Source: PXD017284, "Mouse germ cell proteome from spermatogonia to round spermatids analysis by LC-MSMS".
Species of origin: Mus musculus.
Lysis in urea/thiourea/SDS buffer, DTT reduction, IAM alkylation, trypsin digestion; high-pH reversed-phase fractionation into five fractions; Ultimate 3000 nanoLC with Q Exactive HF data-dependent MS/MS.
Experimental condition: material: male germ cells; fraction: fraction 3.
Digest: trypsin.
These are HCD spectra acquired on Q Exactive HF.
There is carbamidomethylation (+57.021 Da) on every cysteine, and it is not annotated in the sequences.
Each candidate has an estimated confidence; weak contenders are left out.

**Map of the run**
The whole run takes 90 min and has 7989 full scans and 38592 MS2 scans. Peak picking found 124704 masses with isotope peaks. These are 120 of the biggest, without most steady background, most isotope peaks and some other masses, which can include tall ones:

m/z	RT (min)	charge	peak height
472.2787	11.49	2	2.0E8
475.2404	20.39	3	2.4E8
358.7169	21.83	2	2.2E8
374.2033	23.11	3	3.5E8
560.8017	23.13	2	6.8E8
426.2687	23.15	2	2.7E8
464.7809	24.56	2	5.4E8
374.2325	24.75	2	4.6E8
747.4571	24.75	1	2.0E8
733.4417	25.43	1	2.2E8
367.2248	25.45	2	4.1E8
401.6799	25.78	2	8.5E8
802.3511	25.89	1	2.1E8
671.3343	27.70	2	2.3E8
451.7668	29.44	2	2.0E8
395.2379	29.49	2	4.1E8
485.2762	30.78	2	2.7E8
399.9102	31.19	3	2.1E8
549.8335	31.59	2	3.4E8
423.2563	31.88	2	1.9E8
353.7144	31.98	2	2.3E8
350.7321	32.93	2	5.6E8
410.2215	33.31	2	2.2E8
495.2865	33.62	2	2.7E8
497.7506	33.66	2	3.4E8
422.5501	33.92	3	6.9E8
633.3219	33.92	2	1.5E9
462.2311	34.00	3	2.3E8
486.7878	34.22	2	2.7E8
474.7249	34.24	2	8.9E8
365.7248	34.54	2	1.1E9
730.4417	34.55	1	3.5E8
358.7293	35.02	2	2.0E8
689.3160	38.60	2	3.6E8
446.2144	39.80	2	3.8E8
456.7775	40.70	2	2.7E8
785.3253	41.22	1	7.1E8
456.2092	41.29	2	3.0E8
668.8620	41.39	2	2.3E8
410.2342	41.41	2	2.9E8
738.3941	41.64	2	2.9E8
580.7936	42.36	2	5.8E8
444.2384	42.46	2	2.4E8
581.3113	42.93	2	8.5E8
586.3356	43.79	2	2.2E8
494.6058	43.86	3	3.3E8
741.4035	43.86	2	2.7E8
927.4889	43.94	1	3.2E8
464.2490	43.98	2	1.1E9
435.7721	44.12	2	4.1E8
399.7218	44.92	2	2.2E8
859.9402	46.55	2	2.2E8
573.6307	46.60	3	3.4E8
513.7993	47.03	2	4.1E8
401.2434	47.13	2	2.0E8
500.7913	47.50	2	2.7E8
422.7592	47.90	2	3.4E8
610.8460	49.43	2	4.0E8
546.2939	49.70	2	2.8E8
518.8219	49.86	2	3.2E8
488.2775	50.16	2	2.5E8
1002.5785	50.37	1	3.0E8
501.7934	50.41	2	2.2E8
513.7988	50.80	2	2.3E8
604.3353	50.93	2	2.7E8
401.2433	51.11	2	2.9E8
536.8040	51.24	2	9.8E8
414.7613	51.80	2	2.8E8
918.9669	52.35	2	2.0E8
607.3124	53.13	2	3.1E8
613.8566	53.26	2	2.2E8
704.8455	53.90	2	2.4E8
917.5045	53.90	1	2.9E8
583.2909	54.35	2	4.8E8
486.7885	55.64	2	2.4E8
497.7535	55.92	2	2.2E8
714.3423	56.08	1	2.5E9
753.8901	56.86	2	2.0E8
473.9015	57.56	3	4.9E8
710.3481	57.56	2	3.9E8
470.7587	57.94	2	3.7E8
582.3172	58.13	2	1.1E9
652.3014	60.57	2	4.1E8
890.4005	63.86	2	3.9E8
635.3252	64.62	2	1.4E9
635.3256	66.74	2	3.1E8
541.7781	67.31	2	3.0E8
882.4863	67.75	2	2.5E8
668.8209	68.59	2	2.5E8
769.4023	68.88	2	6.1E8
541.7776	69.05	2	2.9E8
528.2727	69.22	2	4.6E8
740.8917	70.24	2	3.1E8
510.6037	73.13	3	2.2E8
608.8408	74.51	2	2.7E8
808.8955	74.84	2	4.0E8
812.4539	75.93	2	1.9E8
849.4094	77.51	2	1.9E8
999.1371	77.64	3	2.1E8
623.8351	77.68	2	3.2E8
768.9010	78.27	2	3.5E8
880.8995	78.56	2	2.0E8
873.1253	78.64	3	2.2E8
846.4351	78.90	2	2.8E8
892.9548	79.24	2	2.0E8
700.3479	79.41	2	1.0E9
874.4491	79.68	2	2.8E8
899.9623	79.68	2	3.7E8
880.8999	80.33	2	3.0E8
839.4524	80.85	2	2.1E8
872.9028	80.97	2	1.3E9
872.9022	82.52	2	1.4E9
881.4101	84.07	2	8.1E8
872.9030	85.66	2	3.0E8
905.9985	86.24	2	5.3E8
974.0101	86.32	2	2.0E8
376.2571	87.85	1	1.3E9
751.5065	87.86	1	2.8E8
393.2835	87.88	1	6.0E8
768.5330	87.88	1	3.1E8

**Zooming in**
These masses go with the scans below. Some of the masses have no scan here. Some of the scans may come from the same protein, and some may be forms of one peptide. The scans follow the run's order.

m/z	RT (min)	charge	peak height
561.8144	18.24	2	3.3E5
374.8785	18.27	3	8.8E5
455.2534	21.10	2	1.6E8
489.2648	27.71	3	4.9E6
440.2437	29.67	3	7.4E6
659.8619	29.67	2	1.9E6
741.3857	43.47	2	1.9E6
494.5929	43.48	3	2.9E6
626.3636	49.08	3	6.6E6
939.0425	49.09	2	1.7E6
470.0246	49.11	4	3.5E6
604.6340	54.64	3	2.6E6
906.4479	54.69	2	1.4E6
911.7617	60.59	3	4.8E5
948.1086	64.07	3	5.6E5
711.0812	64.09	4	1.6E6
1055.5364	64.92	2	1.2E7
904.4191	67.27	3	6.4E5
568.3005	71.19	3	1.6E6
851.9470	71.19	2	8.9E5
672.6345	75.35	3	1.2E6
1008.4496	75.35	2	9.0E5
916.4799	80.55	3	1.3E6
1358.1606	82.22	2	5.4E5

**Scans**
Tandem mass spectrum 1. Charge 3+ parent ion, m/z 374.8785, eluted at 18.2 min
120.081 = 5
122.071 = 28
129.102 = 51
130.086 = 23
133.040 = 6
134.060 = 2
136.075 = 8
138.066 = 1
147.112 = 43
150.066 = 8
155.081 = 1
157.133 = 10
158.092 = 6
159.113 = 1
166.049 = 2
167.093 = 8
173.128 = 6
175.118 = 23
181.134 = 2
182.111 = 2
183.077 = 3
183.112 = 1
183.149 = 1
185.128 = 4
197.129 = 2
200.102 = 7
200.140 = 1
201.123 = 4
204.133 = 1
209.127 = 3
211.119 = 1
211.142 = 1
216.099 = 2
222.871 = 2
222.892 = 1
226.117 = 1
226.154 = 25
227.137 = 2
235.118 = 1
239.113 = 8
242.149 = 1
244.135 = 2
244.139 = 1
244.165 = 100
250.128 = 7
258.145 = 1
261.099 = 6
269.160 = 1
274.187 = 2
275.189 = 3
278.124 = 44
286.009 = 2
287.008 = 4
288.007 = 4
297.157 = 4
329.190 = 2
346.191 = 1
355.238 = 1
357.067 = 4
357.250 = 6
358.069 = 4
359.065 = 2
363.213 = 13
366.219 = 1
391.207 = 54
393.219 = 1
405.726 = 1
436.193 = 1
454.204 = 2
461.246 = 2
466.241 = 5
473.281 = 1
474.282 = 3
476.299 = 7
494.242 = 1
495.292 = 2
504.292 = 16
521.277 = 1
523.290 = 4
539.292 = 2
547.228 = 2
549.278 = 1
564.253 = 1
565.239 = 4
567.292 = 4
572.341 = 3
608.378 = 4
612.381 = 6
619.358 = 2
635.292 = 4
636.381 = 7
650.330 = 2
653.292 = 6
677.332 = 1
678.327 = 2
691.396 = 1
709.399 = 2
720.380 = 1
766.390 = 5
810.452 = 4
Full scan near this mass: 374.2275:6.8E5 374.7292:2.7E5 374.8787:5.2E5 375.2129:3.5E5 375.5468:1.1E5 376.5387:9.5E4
Top candidate: LAQTHTNIPK 99%
From: Dipeptidase 1 (Dpep1, P31428)
Marked peaks:
129.102: y1-H2O
130.086: y1-NH3
147.112: y1
157.133: a2
185.128: b2
226.154: y2-H2O
227.137: y2-NH3
244.165: y2
346.191: y6-H2O(2+)
357.250: y3
405.726: y7(2+)
454.204: int THTN
461.246: y8-NH3(2+)
466.241: int HTNI
572.341: y5
691.396: y6-H2O
709.399: y6
766.390: b7
810.452: y7

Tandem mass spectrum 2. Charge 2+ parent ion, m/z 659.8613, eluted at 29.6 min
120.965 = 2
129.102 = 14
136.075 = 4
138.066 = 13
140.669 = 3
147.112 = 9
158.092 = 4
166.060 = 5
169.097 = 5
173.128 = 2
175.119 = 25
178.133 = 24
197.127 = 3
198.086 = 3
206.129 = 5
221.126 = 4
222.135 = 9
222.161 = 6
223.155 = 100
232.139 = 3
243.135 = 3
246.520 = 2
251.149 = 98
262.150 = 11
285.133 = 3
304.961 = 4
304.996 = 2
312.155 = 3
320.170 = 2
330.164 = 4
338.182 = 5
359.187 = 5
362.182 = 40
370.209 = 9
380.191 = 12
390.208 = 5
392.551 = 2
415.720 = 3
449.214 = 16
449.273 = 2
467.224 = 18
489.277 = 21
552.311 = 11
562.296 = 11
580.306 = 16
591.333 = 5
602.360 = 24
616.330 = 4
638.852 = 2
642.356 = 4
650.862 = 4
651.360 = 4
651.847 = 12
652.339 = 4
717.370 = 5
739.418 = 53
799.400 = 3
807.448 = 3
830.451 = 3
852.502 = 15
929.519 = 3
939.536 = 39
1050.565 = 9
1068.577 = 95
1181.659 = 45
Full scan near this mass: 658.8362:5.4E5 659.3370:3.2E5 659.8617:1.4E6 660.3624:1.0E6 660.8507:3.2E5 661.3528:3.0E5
Top candidate: HLESIHIVQSR 99%
From: Meiosis-specific coiled-coil domain-containing protein MEIOC (Meioc, A2AG06)
Marked peaks:
158.092: y1-NH3
175.119: y1
223.155: a2
243.135: int LE
251.149: b2
262.150: y2
312.155: int LES-H2O
320.170: int SIH-H2O
330.164: int LES
338.182: int SIH
359.187: b6(2+)
362.182: b3-H2O
370.209: y6(2+)
380.191: b3
390.208: y3
449.214: b4-H2O
467.224: b4
489.277: y4
552.311: a5
562.296: b5-H2O
580.306: b5
591.333: y10(2+)
602.360: y5
650.862: precursor-H2O(2+)
651.360: precursor-H2O(2+) isotope
717.370: b6
739.418: y6
830.451: b7
852.502: y7
929.519: b8
939.536: y8
1050.565: y9-H2O
1068.577: y9
1181.659: y10

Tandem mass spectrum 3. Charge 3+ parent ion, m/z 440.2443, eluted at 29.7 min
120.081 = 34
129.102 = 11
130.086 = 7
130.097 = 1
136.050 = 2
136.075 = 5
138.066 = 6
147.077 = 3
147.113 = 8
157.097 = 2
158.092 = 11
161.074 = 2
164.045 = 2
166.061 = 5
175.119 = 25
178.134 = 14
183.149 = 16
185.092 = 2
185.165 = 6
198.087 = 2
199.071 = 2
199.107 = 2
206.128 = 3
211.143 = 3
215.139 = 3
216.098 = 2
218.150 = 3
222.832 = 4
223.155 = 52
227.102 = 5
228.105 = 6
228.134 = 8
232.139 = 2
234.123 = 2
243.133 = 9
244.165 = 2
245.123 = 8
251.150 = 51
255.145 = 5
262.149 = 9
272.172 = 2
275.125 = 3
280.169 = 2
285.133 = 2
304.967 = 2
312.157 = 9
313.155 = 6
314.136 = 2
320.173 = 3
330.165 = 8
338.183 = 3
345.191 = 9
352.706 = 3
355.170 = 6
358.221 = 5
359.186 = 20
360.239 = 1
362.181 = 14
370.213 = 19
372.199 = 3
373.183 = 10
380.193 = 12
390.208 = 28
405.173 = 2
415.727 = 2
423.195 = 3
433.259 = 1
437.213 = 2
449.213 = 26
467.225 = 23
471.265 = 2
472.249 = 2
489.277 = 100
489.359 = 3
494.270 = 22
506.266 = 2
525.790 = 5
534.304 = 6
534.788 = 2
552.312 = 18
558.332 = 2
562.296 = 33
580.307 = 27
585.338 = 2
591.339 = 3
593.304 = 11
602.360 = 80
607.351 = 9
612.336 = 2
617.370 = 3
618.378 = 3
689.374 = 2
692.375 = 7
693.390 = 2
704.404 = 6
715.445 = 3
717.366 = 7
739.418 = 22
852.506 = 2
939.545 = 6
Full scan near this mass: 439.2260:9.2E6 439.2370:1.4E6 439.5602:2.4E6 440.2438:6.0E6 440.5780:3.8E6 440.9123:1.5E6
Same neutral mass as scan 2, at another charge and at about the same time. Shared peaks include scan 2's y2, y3, y4, y5, y6, y6(2+), y7 and y10(2+).
Top candidate: HLESIHIVQSR 99%
From: Meiosis-specific coiled-coil domain-containing protein MEIOC (Meioc, A2AG06)
Marked peaks:
158.092: y1-NH3
175.119: y1
198.087: int QS-H2O
215.139: int LE-CO
216.098: int QS
223.155: a2
228.134: int VQ
243.133: int LE
245.123: y2-NH3
251.150: b2
262.149: y2
312.157: int LES-H2O
320.173: int SIH-H2O
330.165: int LES
338.183: int SIH
359.186: b6(2+)
362.181: b3-H2O
370.213: y6(2+)
372.199: y3-H2O
373.183: y3-NH3
380.193: b3
390.208: y3
415.727: b7(2+)
449.213: b4-H2O
467.225: b4
471.265: y4-H2O
472.249: y4-NH3
489.277: y4
525.790: y9-H2O(2+)
534.788: y9(2+)
552.312: a5
562.296: b5-H2O
580.307: b5
585.338: y5-NH3
591.339: y10(2+)
602.360: y5
689.374: a6
717.366: b6
739.418: y6
852.506: y7

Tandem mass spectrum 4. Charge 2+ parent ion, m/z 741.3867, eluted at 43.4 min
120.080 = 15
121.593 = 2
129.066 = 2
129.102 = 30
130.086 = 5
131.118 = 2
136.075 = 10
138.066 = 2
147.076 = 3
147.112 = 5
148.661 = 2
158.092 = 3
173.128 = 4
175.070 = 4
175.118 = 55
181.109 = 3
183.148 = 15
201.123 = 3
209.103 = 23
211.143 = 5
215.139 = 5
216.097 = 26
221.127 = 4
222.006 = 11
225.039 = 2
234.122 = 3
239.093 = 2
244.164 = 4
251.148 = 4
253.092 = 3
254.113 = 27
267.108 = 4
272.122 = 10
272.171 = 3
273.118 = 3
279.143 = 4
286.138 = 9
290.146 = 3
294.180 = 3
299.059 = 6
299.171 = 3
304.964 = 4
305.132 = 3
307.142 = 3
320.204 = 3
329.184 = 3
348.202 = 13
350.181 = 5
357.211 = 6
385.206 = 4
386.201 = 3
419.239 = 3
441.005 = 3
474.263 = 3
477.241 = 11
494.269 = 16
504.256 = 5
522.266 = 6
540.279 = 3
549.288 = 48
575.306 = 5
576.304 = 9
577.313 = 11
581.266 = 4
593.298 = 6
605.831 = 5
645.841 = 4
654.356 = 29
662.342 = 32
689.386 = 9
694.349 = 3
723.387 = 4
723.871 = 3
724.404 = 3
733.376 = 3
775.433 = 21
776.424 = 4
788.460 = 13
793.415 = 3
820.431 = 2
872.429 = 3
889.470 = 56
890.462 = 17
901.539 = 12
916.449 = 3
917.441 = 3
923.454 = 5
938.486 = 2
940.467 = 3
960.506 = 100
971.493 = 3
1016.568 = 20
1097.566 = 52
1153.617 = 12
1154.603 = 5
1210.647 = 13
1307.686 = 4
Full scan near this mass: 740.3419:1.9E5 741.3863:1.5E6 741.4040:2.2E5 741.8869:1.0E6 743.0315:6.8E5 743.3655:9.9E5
Top candidate: SSPLHANISTALDR 99%
From: Meiosis-specific coiled-coil domain-containing protein MEIOC (Meioc, A2AG06)
Marked peaks:
147.076: a2
158.092: y1-NH3
173.128: int IS-CO
175.070: b2
175.118: y1
181.109: int HA-CO
183.148: int PL-CO
201.123: int IS
209.103: int HA
211.143: int PL
251.148: int LH
254.113: b3-H2O
272.122: b3
273.118: y2-NH3
290.146: y2
299.171: int ANI
348.202: int PLH
357.211: a4
385.206: b4
386.201: y3-NH3
419.239: int PLHA
474.263: y4
494.269: a5
504.256: b5-H2O
522.266: b5
540.279: b11(2+)
549.288: y10(2+)
575.306: y5
593.298: b6
605.831: y11(2+)
645.841: y12-NH3(2+)
654.356: y12(2+)
662.342: y6
775.433: y7
820.431: b8
889.470: y8
960.506: y9
1097.566: y10
1210.647: y11
1307.686: y12

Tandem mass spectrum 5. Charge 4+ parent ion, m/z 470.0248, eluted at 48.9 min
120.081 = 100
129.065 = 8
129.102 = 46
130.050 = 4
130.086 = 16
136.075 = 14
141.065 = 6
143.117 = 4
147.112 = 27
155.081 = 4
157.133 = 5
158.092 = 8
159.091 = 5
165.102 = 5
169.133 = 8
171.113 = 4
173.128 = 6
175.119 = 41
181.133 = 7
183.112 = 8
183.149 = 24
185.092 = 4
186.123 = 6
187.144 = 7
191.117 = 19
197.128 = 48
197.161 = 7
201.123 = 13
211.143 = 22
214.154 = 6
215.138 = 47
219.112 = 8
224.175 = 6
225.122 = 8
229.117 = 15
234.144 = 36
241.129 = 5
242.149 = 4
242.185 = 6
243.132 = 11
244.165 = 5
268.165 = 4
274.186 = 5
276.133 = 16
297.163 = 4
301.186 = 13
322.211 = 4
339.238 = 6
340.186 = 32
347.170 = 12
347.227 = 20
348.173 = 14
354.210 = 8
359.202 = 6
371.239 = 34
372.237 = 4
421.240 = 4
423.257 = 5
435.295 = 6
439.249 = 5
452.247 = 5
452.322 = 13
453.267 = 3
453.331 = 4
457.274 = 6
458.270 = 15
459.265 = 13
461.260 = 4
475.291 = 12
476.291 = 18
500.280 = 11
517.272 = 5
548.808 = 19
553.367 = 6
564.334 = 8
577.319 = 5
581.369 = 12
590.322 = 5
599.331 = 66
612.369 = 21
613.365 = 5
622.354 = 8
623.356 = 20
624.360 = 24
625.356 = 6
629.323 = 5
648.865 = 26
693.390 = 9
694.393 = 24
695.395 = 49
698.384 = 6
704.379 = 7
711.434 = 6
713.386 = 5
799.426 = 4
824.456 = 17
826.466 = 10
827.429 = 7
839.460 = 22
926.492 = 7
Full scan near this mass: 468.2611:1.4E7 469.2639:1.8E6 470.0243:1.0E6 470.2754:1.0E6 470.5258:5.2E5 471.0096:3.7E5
Top candidate: KLPLEVTTRPIEEPVR 99%
From: ATPase MORC2A (Morc2a, Q69ZX6)
Marked peaks:
158.092: y1-NH3
175.119: y1
186.123: y3(2+)
224.175: b2-H2O
242.185: b2
274.186: y2
322.211: b3-NH3
339.238: b3
340.186: int PLE
354.210: y3-NH3
359.202: int TTR
371.239: y3
435.295: b4-NH3
452.322: b4
453.267: int LPLE
458.270: int VTTR
500.280: y4
548.808: y9(2+)
553.367: a5
564.334: b5-NH3
581.369: b5
590.322: y10-H2O(2+)
599.331: y10(2+)
629.323: y5
648.865: y11(2+)
704.379: y12-H2O(2+)
713.386: y12(2+)
839.460: y7

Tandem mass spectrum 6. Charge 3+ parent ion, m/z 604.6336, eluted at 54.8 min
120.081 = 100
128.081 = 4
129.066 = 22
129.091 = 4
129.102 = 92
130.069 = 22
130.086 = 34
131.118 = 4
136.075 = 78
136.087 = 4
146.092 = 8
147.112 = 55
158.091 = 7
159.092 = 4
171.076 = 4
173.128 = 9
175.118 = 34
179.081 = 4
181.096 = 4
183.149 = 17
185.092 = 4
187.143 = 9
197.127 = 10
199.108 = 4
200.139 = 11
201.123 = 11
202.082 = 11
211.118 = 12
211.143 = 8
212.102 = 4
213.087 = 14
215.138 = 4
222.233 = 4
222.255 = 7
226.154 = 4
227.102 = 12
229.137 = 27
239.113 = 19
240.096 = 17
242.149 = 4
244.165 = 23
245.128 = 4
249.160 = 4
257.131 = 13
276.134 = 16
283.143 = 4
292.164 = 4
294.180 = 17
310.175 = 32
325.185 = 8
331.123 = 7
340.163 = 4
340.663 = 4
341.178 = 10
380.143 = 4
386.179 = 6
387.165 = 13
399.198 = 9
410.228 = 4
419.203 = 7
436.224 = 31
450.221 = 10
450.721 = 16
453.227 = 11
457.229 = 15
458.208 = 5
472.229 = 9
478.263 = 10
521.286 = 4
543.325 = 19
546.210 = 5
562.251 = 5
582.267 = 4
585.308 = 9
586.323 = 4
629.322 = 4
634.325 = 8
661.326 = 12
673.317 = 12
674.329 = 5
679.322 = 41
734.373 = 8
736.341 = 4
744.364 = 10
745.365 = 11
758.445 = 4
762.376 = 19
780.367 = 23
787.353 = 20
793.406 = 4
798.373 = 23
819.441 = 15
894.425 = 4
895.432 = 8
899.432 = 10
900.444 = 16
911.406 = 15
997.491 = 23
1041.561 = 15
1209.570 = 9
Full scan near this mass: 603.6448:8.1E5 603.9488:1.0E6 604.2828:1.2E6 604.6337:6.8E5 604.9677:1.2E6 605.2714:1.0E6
Top candidate: QQFAKPDPLNSEYFK 99%
From: Meiosis-specific coiled-coil domain-containing protein MEIOC (Meioc, A2AG06)
Marked peaks:
120.081: Imm-F
129.102: y1-H2O
130.086: y1-NH3
136.075: Imm-Y
147.112: y1
239.113: b2-H2O
240.096: b2-NH3
294.180: y2
325.185: int PLN
331.123: int NSE
341.178: int KPD
380.143: int SEY
386.179: b3-H2O
387.165: b3-NH3
399.198: b7-H2O(2+)
450.721: y7(2+)
458.208: b4-NH3
585.308: b5-H2O
673.317: y5
787.353: y6
798.373: b7-NH3
895.432: b8-NH3
900.444: y7
997.491: y8
1209.570: y10
Looks chimeric with: FDRLETHMTPEMFR (3+, m/z 603.95): y1 175.118, b3 419.203, y3 453.227, y4 582.267, b5 661.326, y5 679.322, b6 762.376, y6 780.367, b7 899.432, y7 911.406

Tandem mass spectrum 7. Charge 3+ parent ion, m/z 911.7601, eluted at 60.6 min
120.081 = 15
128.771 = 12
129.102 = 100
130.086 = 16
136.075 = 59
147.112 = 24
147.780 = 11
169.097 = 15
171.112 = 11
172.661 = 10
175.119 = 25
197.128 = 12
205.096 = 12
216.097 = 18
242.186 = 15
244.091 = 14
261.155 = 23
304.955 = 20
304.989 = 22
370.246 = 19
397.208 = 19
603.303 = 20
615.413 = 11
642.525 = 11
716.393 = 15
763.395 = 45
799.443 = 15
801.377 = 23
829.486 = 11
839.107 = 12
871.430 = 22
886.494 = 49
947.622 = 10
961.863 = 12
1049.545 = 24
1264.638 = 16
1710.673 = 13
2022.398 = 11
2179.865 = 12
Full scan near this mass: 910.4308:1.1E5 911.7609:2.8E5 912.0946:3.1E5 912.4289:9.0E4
Top candidate: IKQPN[Deamidated]GFCDSYSASQYGIIENVNK 90%
From: Meiosis-specific coiled-coil domain-containing protein MEIOC (Meioc, A2AG06)
Marked peaks:
120.081: Imm-F
129.102: y1-H2O
130.086: y1-NH3
136.075: Imm-Y
147.112: y1
242.186: b2
261.155: y2
370.246: b3
603.303: y5
716.393: y6
829.486: y7
886.494: y8
1049.545: y9
1264.638: y11

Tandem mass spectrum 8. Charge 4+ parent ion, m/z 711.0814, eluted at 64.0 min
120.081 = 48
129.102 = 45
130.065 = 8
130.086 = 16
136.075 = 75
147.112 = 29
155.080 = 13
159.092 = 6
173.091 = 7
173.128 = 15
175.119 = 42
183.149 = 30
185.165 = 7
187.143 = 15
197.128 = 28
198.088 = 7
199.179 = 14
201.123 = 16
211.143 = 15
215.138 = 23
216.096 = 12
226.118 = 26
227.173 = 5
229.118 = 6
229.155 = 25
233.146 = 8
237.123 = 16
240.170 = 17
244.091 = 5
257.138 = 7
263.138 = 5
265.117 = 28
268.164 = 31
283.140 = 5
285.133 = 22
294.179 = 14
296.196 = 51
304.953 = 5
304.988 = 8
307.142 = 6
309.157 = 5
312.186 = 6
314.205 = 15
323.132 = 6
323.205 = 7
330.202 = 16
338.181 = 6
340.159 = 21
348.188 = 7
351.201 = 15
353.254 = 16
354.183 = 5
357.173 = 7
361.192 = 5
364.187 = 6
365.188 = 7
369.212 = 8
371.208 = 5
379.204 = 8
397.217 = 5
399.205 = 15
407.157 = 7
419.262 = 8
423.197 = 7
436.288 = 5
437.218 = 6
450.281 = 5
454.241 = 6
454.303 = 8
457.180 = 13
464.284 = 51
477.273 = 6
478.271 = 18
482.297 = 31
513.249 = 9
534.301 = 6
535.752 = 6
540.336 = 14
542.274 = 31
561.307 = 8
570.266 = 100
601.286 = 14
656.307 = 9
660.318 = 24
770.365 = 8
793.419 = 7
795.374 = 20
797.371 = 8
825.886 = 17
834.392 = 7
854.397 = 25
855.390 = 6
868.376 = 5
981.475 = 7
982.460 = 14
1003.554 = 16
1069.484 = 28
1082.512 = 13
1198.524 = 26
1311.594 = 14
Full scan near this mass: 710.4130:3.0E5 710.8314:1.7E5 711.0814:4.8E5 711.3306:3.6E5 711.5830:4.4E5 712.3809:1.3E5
Top candidate: HFDGLPQNTYQDLLESQGHFNSHR selected as M+1 98%
From: Meiosis-specific coiled-coil domain-containing protein MEIOC (Meioc, A2AG06)
Marked peaks:
120.081: Imm-F
136.075: Imm-Y
175.119: y1
257.138: a2
268.164: int GLP
285.133: b2
340.159: int PQN
357.173: int QDL
399.205: y3
407.157: int YQD
457.180: b4
513.249: y4
570.266: b5
656.307: y11(2+)
660.318: y5
770.365: y13(2+)
795.374: b7
797.371: y6
825.886: y14-NH3(2+)
834.392: y14(2+)
854.397: y7
982.460: y8
1069.484: y9
1198.524: y10
1311.594: y11

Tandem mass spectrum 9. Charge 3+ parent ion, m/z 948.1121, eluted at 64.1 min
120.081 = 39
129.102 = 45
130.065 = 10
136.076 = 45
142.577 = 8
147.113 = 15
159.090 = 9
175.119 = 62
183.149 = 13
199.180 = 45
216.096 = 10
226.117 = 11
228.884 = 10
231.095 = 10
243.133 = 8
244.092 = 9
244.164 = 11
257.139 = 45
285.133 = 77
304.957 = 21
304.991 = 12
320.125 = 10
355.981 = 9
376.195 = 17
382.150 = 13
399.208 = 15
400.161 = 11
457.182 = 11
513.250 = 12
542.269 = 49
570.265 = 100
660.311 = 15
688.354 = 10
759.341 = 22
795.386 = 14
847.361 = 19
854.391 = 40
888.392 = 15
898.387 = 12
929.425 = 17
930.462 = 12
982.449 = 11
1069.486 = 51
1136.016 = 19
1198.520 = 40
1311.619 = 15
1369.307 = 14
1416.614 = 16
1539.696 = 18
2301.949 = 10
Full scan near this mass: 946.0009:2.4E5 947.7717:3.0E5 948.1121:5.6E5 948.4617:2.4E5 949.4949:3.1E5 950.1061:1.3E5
Top candidate: HFDGLPQNTYQDLLESQGHFNSHR selected as M+2 90%
From: Meiosis-specific coiled-coil domain-containing protein MEIOC (Meioc, A2AG06)
Marked peaks:
120.081: Imm-F
136.076: Imm-Y
175.119: y1
216.096: int NT
226.117: int PQ
243.133: int LE
244.092: int QD
257.139: a2
285.133: b2
320.125: int FDG
382.150: b3-H2O
399.208: y3
400.161: b3
457.182: b4
513.250: y4
542.269: a5
570.265: b5
660.311: y5
795.386: b7
854.391: y7
982.449: y8
1069.486: y9
1136.016: y19(2+)
1198.520: y10
1311.619: y11
1416.614: b12

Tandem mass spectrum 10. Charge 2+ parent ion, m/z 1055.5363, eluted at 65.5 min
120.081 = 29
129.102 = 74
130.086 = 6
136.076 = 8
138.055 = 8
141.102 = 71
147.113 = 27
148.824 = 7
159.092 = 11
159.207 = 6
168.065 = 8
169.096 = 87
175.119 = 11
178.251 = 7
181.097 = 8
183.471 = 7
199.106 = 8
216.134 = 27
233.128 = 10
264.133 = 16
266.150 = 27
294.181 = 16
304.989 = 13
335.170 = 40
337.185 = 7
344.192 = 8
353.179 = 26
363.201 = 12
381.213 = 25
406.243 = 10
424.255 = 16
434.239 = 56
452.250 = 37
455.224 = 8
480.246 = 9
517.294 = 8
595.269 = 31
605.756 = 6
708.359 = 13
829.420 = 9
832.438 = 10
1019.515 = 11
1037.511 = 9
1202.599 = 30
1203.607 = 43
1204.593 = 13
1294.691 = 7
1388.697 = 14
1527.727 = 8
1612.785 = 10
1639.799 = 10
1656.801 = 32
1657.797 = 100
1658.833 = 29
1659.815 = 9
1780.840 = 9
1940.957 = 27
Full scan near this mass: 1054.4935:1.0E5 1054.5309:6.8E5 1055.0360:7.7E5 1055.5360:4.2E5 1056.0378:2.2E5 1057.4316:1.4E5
Top candidate: APPSVPTAGQPSWSLDEQLK selected as M+2 70%; else APPSVPTAGQ[Deamidated]PSWSLDEQLK selected as M+1 15%
From: AT-rich interactive domain-containing protein 3B (Arid3b, Q9Z1N7)
Marked peaks, taking the likeliest candidate:
129.102: y1-H2O
130.086: y1-NH3
141.102: a2
147.113: y1
159.092: Imm-W
169.096: b2
181.097: int PT-H2O
199.106: int PT
266.150: b3
335.170: b4-H2O
353.179: b4
381.213: int PPSV
424.255: a5
434.239: b5-H2O
452.250: b5
455.224: int PTAGQ
517.294: y4
832.438: y7
1202.599: y10
1203.607: y10 isotope
1639.799: y15-NH3
1656.801: y15
1657.797: y15 isotope

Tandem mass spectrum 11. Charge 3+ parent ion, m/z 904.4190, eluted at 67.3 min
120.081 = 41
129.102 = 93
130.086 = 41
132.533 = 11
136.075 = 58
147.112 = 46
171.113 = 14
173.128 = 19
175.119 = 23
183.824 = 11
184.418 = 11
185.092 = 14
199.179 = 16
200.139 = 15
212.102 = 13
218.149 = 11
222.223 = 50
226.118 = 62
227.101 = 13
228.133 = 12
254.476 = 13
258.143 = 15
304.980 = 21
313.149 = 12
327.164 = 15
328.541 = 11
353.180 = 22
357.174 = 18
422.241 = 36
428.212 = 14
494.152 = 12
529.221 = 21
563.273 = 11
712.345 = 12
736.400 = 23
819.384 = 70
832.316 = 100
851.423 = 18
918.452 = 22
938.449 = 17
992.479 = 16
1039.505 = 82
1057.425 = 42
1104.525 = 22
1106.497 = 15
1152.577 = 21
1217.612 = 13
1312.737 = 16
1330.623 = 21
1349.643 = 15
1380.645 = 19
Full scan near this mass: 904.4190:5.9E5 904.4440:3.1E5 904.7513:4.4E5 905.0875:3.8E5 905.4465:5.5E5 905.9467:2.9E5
Top candidate: GSNHSSDFPQLSSTNLTSN[Deamidated]SNLFQK 85%
From: Meiosis-specific coiled-coil domain-containing protein MEIOC (Meioc, A2AG06)
Marked peaks:
120.081: Imm-F
129.102: y1-H2O
130.086: y1-NH3
147.112: y1
258.143: y2-NH3
422.241: y3
529.221: b10(2+)
736.400: y6
832.316: b8
851.423: y7
938.449: y8
1039.505: y9
1057.425: b10
1152.577: y10
1349.643: y12-H2O

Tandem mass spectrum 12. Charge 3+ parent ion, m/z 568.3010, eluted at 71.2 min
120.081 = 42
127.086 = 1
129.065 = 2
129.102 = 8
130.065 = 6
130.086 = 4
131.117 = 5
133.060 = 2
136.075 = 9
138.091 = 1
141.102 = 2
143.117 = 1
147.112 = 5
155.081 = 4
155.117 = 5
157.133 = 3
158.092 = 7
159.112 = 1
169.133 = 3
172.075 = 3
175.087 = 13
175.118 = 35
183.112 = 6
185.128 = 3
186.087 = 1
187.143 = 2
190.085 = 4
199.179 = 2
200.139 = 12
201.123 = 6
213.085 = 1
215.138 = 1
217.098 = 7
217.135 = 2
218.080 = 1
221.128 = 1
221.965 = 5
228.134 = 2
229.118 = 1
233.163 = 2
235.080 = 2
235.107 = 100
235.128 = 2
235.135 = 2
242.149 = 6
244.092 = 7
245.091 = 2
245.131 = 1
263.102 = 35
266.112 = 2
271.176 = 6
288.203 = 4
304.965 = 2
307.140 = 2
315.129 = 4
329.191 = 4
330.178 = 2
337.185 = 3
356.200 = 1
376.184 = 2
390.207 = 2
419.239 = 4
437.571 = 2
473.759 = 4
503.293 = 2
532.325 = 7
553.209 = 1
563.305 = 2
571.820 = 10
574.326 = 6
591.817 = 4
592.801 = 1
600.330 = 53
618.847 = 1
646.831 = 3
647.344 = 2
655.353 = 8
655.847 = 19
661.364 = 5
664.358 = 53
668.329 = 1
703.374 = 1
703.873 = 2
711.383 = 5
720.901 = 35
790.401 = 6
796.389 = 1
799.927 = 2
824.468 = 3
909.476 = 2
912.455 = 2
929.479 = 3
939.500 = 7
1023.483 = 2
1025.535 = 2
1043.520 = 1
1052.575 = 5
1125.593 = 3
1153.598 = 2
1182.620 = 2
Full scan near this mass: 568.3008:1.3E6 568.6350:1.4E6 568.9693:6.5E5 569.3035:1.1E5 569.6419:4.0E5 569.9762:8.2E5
Top candidate: DFIQGPVREELMLR 99%
From: tRNA (guanine(37)-N(1))-methyltransferase (Trmt5, Q9D0C4)
Marked peaks:
120.081: Imm-F
127.086: int GP-CO
155.081: int GP
158.092: y1-NH3
175.118: y1
186.087: int QG
217.135: int LM-CO
235.107: a2
242.149: int IQ
245.091: b2-H2O
245.131: int LM
263.102: b2
271.176: y2-NH3
288.203: y2
376.184: b3
419.239: y3
473.759: y7(2+)
532.325: y4
563.305: y9-NH3(2+)
571.820: y9(2+)
591.817: y10-NH3(2+)
600.330: y10(2+)
655.353: y11-H2O(2+)
655.847: y11-NH3(2+)
661.364: y5
664.358: y11(2+)
720.901: y12(2+)
929.479: y7-NH3
1182.620: y10-NH3

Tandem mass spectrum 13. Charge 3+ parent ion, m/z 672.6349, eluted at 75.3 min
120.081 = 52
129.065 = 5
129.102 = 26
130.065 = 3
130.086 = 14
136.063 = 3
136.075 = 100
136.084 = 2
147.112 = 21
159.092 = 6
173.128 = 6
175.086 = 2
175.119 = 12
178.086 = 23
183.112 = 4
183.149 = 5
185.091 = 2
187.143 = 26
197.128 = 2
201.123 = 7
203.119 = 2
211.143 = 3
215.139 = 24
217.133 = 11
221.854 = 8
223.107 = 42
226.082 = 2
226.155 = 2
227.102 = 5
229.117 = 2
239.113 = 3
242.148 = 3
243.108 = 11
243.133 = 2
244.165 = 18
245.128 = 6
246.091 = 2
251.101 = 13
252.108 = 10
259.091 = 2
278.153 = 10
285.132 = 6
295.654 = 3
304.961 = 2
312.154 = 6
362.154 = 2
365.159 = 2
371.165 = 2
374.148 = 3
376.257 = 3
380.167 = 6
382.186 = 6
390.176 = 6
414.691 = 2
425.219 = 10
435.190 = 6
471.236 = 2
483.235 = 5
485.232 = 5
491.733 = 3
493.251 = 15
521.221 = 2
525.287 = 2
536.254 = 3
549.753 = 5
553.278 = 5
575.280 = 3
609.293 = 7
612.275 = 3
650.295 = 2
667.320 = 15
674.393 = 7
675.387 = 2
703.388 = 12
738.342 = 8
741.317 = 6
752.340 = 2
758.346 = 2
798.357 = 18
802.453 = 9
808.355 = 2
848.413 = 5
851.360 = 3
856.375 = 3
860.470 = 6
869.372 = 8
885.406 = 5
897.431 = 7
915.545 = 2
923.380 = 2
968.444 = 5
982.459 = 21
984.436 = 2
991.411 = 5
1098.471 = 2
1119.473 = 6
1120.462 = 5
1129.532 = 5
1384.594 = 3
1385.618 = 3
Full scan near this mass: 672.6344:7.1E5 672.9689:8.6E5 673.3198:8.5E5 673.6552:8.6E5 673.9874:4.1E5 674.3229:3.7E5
Top candidate: YSPFHTEEQVMNQFMK 99%
From: ATPase MORC2A (Morc2a, Q69ZX6)
Marked peaks:
120.081: Imm-F
129.102: y1-H2O
130.086: y1-NH3
136.075: Imm-Y
147.112: y1
185.091: int SP
217.133: int PF-CO
223.107: a2
239.113: int HT
243.108: int NQ
245.128: int PF
246.091: int MN
251.101: b2
259.091: int EE
278.153: y2
285.132: int FH
374.148: int MNQ
382.186: int PFH
390.176: int NQF
425.219: y3
483.235: int PFHT
536.254: y4-NH3
553.278: y4
612.275: int PFHTE
650.295: y5-NH3
667.320: y5
741.317: int PFHTEE
752.340: y12-H2O(2+)
798.357: y6
897.431: y7
991.411: b8
1119.473: b9
Looks chimeric with: TLFPFEAEAYR (2+, m/z 672.33): y1 175.119, b2 215.139, y5 609.293, y6 738.342, y7 885.406, y8 982.459, y9 1129.532

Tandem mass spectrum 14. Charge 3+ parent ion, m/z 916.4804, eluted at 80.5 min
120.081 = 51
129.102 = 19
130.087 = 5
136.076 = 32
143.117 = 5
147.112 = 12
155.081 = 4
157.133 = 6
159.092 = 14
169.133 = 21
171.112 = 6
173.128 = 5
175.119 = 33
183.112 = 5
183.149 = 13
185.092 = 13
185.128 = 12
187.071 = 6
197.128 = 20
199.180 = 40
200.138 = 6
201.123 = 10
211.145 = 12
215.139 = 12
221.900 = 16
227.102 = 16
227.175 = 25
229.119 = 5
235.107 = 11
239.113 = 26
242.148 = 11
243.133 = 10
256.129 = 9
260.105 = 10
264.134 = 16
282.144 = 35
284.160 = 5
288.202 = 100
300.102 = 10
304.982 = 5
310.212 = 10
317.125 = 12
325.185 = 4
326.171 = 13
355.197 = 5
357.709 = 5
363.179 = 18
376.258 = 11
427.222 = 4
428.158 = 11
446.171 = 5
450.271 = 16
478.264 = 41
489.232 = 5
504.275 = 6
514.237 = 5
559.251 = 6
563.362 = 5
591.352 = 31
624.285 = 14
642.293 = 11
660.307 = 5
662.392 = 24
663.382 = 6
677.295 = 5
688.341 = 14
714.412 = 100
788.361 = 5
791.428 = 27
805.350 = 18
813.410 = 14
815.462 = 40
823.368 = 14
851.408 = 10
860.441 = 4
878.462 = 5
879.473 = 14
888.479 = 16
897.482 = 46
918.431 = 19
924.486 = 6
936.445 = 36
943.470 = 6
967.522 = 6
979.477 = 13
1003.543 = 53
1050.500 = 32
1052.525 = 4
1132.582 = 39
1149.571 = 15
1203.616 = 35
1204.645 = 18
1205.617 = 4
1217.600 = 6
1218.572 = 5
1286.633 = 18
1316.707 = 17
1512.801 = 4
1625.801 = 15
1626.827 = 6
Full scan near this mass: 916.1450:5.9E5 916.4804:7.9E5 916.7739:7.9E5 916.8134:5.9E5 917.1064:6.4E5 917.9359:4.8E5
Top candidate: EGMQLTYLP[Oxidation]PSPVLAESTTPITDIR selected as M+2 30%; else EGMQLTYLPP[Oxidation]SPVLAESTTPITDIR selected as M+2 30%; else EGMQLTYLPPSP[Oxidation]VLAESTTPITDIR selected as M+2 25%
From: Nardilysin (Nrdc, Q8BHG1)
Marked peaks, taking the likeliest candidate:
136.076: Imm-Y
175.119: y1
187.071: b2
264.134: int PSP-H2O
282.144: int PSP
284.160: int SPV
288.202: y2
300.102: b3-H2O
310.212: int PVL
317.125: int GMQ
357.709: y6(2+)
428.158: b4-H2O
446.171: b4
504.275: y4
559.251: b5
642.293: b6-H2O
660.307: b6
714.412: y6
791.428: y15-H2O(2+)
805.350: b7-H2O
815.462: y7
823.368: b7
918.431: b8-H2O
936.445: b8
1003.543: y9
1132.582: y10
1203.616: y11
1316.707: y12
1512.801: y14

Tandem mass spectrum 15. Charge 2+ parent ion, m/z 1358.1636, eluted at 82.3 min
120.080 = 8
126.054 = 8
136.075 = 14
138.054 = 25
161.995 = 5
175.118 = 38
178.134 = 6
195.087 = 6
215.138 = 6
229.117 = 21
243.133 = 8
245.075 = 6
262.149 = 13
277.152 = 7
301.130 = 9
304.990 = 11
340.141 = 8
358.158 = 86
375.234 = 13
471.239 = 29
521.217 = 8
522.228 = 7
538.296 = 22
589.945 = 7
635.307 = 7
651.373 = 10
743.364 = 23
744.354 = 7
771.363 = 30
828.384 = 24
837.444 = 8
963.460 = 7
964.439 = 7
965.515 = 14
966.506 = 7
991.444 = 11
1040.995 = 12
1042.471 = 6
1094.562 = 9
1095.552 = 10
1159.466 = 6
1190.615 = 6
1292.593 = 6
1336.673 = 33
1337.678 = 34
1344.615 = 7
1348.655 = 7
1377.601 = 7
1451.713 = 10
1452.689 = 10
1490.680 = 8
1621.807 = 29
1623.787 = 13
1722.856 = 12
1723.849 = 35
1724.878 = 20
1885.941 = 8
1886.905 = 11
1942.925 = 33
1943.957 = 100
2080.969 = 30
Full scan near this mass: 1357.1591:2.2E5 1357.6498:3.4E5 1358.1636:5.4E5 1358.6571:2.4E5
Top candidate: IDELYHGYTGLDLEEQWLYLSR selected as M+2 98%
From: Meiosis-specific coiled-coil domain-containing protein MEIOC (Meioc, A2AG06)
Marked peaks:
136.075: Imm-Y
175.118: y1
195.087: int HG
215.138: int EL-CO
229.117: b2
243.133: int EL
245.075: int DE
262.149: y2
277.152: int LY
301.130: int YH
358.158: b3
375.234: y3
471.239: b4
521.217: int DELY
538.296: y4
651.373: y5
743.364: a6
771.363: b6
828.384: b7
837.444: y6
963.460: y16-NH3(2+)
965.515: y7
991.444: b8
1094.562: y8
1336.673: y10
1337.678: y10 isotope
1348.655: precursor-NH3(2+)
1377.601: b12
1451.713: y11
1621.807: y13
1722.856: y14
1723.849: y14 isotope
1885.941: y15
1942.925: y16

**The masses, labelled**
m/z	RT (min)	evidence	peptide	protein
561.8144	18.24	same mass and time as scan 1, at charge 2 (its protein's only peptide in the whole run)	LAQTHTNIPK	Dpep1 (rests on one peptide)
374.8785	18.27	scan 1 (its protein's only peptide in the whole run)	LAQTHTNIPK	Dpep1 (rests on one peptide)
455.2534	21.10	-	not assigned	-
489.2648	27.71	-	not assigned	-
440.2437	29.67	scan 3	HLESIHIVQSR	Meioc
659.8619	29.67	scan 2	HLESIHIVQSR	Meioc
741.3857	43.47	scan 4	SSPLHANISTALDR	Meioc
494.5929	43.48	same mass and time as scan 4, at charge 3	SSPLHANISTALDR	Meioc
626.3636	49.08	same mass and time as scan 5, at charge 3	KLPLEVTTRPIEEPVR	Morc2a
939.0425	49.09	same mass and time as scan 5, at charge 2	KLPLEVTTRPIEEPVR	Morc2a
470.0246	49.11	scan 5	KLPLEVTTRPIEEPVR	Morc2a
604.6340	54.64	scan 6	QQFAKPDPLNSEYFK	Meioc
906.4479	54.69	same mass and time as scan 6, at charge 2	QQFAKPDPLNSEYFK	Meioc
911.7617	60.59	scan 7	IKQPN[Deamidated]GFCDSYSASQYGIIENVNK	Meioc
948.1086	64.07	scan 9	HFDGLPQNTYQDLLESQGHFNSHR selected as M+2	Meioc
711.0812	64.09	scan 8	HFDGLPQNTYQDLLESQGHFNSHR selected as M+1	Meioc
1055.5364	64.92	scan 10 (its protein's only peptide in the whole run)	APPSVPTAGQPSWSLDEQLK selected as M+2 (uncertain)	Arid3b (rests on one peptide)
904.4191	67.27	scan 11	GSNHSSDFPQLSSTNLTSN[Deamidated]SNLFQK	Meioc
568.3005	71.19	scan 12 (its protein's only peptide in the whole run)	DFIQGPVREELMLR	Trmt5 (rests on one peptide)
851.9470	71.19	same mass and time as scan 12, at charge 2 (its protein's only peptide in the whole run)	DFIQGPVREELMLR	Trmt5 (rests on one peptide)
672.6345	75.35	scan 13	YSPFHTEEQVMNQFMK	Morc2a
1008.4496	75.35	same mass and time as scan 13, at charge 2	YSPFHTEEQVMNQFMK	Morc2a
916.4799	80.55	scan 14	EGMQLTYLP[Oxidation]PSPVLAESTTPITDIR selected as M+2 (site uncertain)	Nrdc
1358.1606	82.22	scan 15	IDELYHGYTGLDLEEQWLYLSR selected as M+2	Meioc

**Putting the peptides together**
- Scans 2, 3, 4, 6, 7, 8, 9, 11 and 15: 7 peptides of Meiosis-specific coiled-coil domain-containing protein MEIOC (Meioc, A2AG06). These scans cover residues 225-246, 448-462, 516-540, 588-611, 631-654 and 842-866 of its 965 residues.
- Scans 5 and 13: 2 peptides of ATPase MORC2A (Morc2a, Q69ZX6). These scans cover residues 175-190 and 592-607 of its 1030 residues.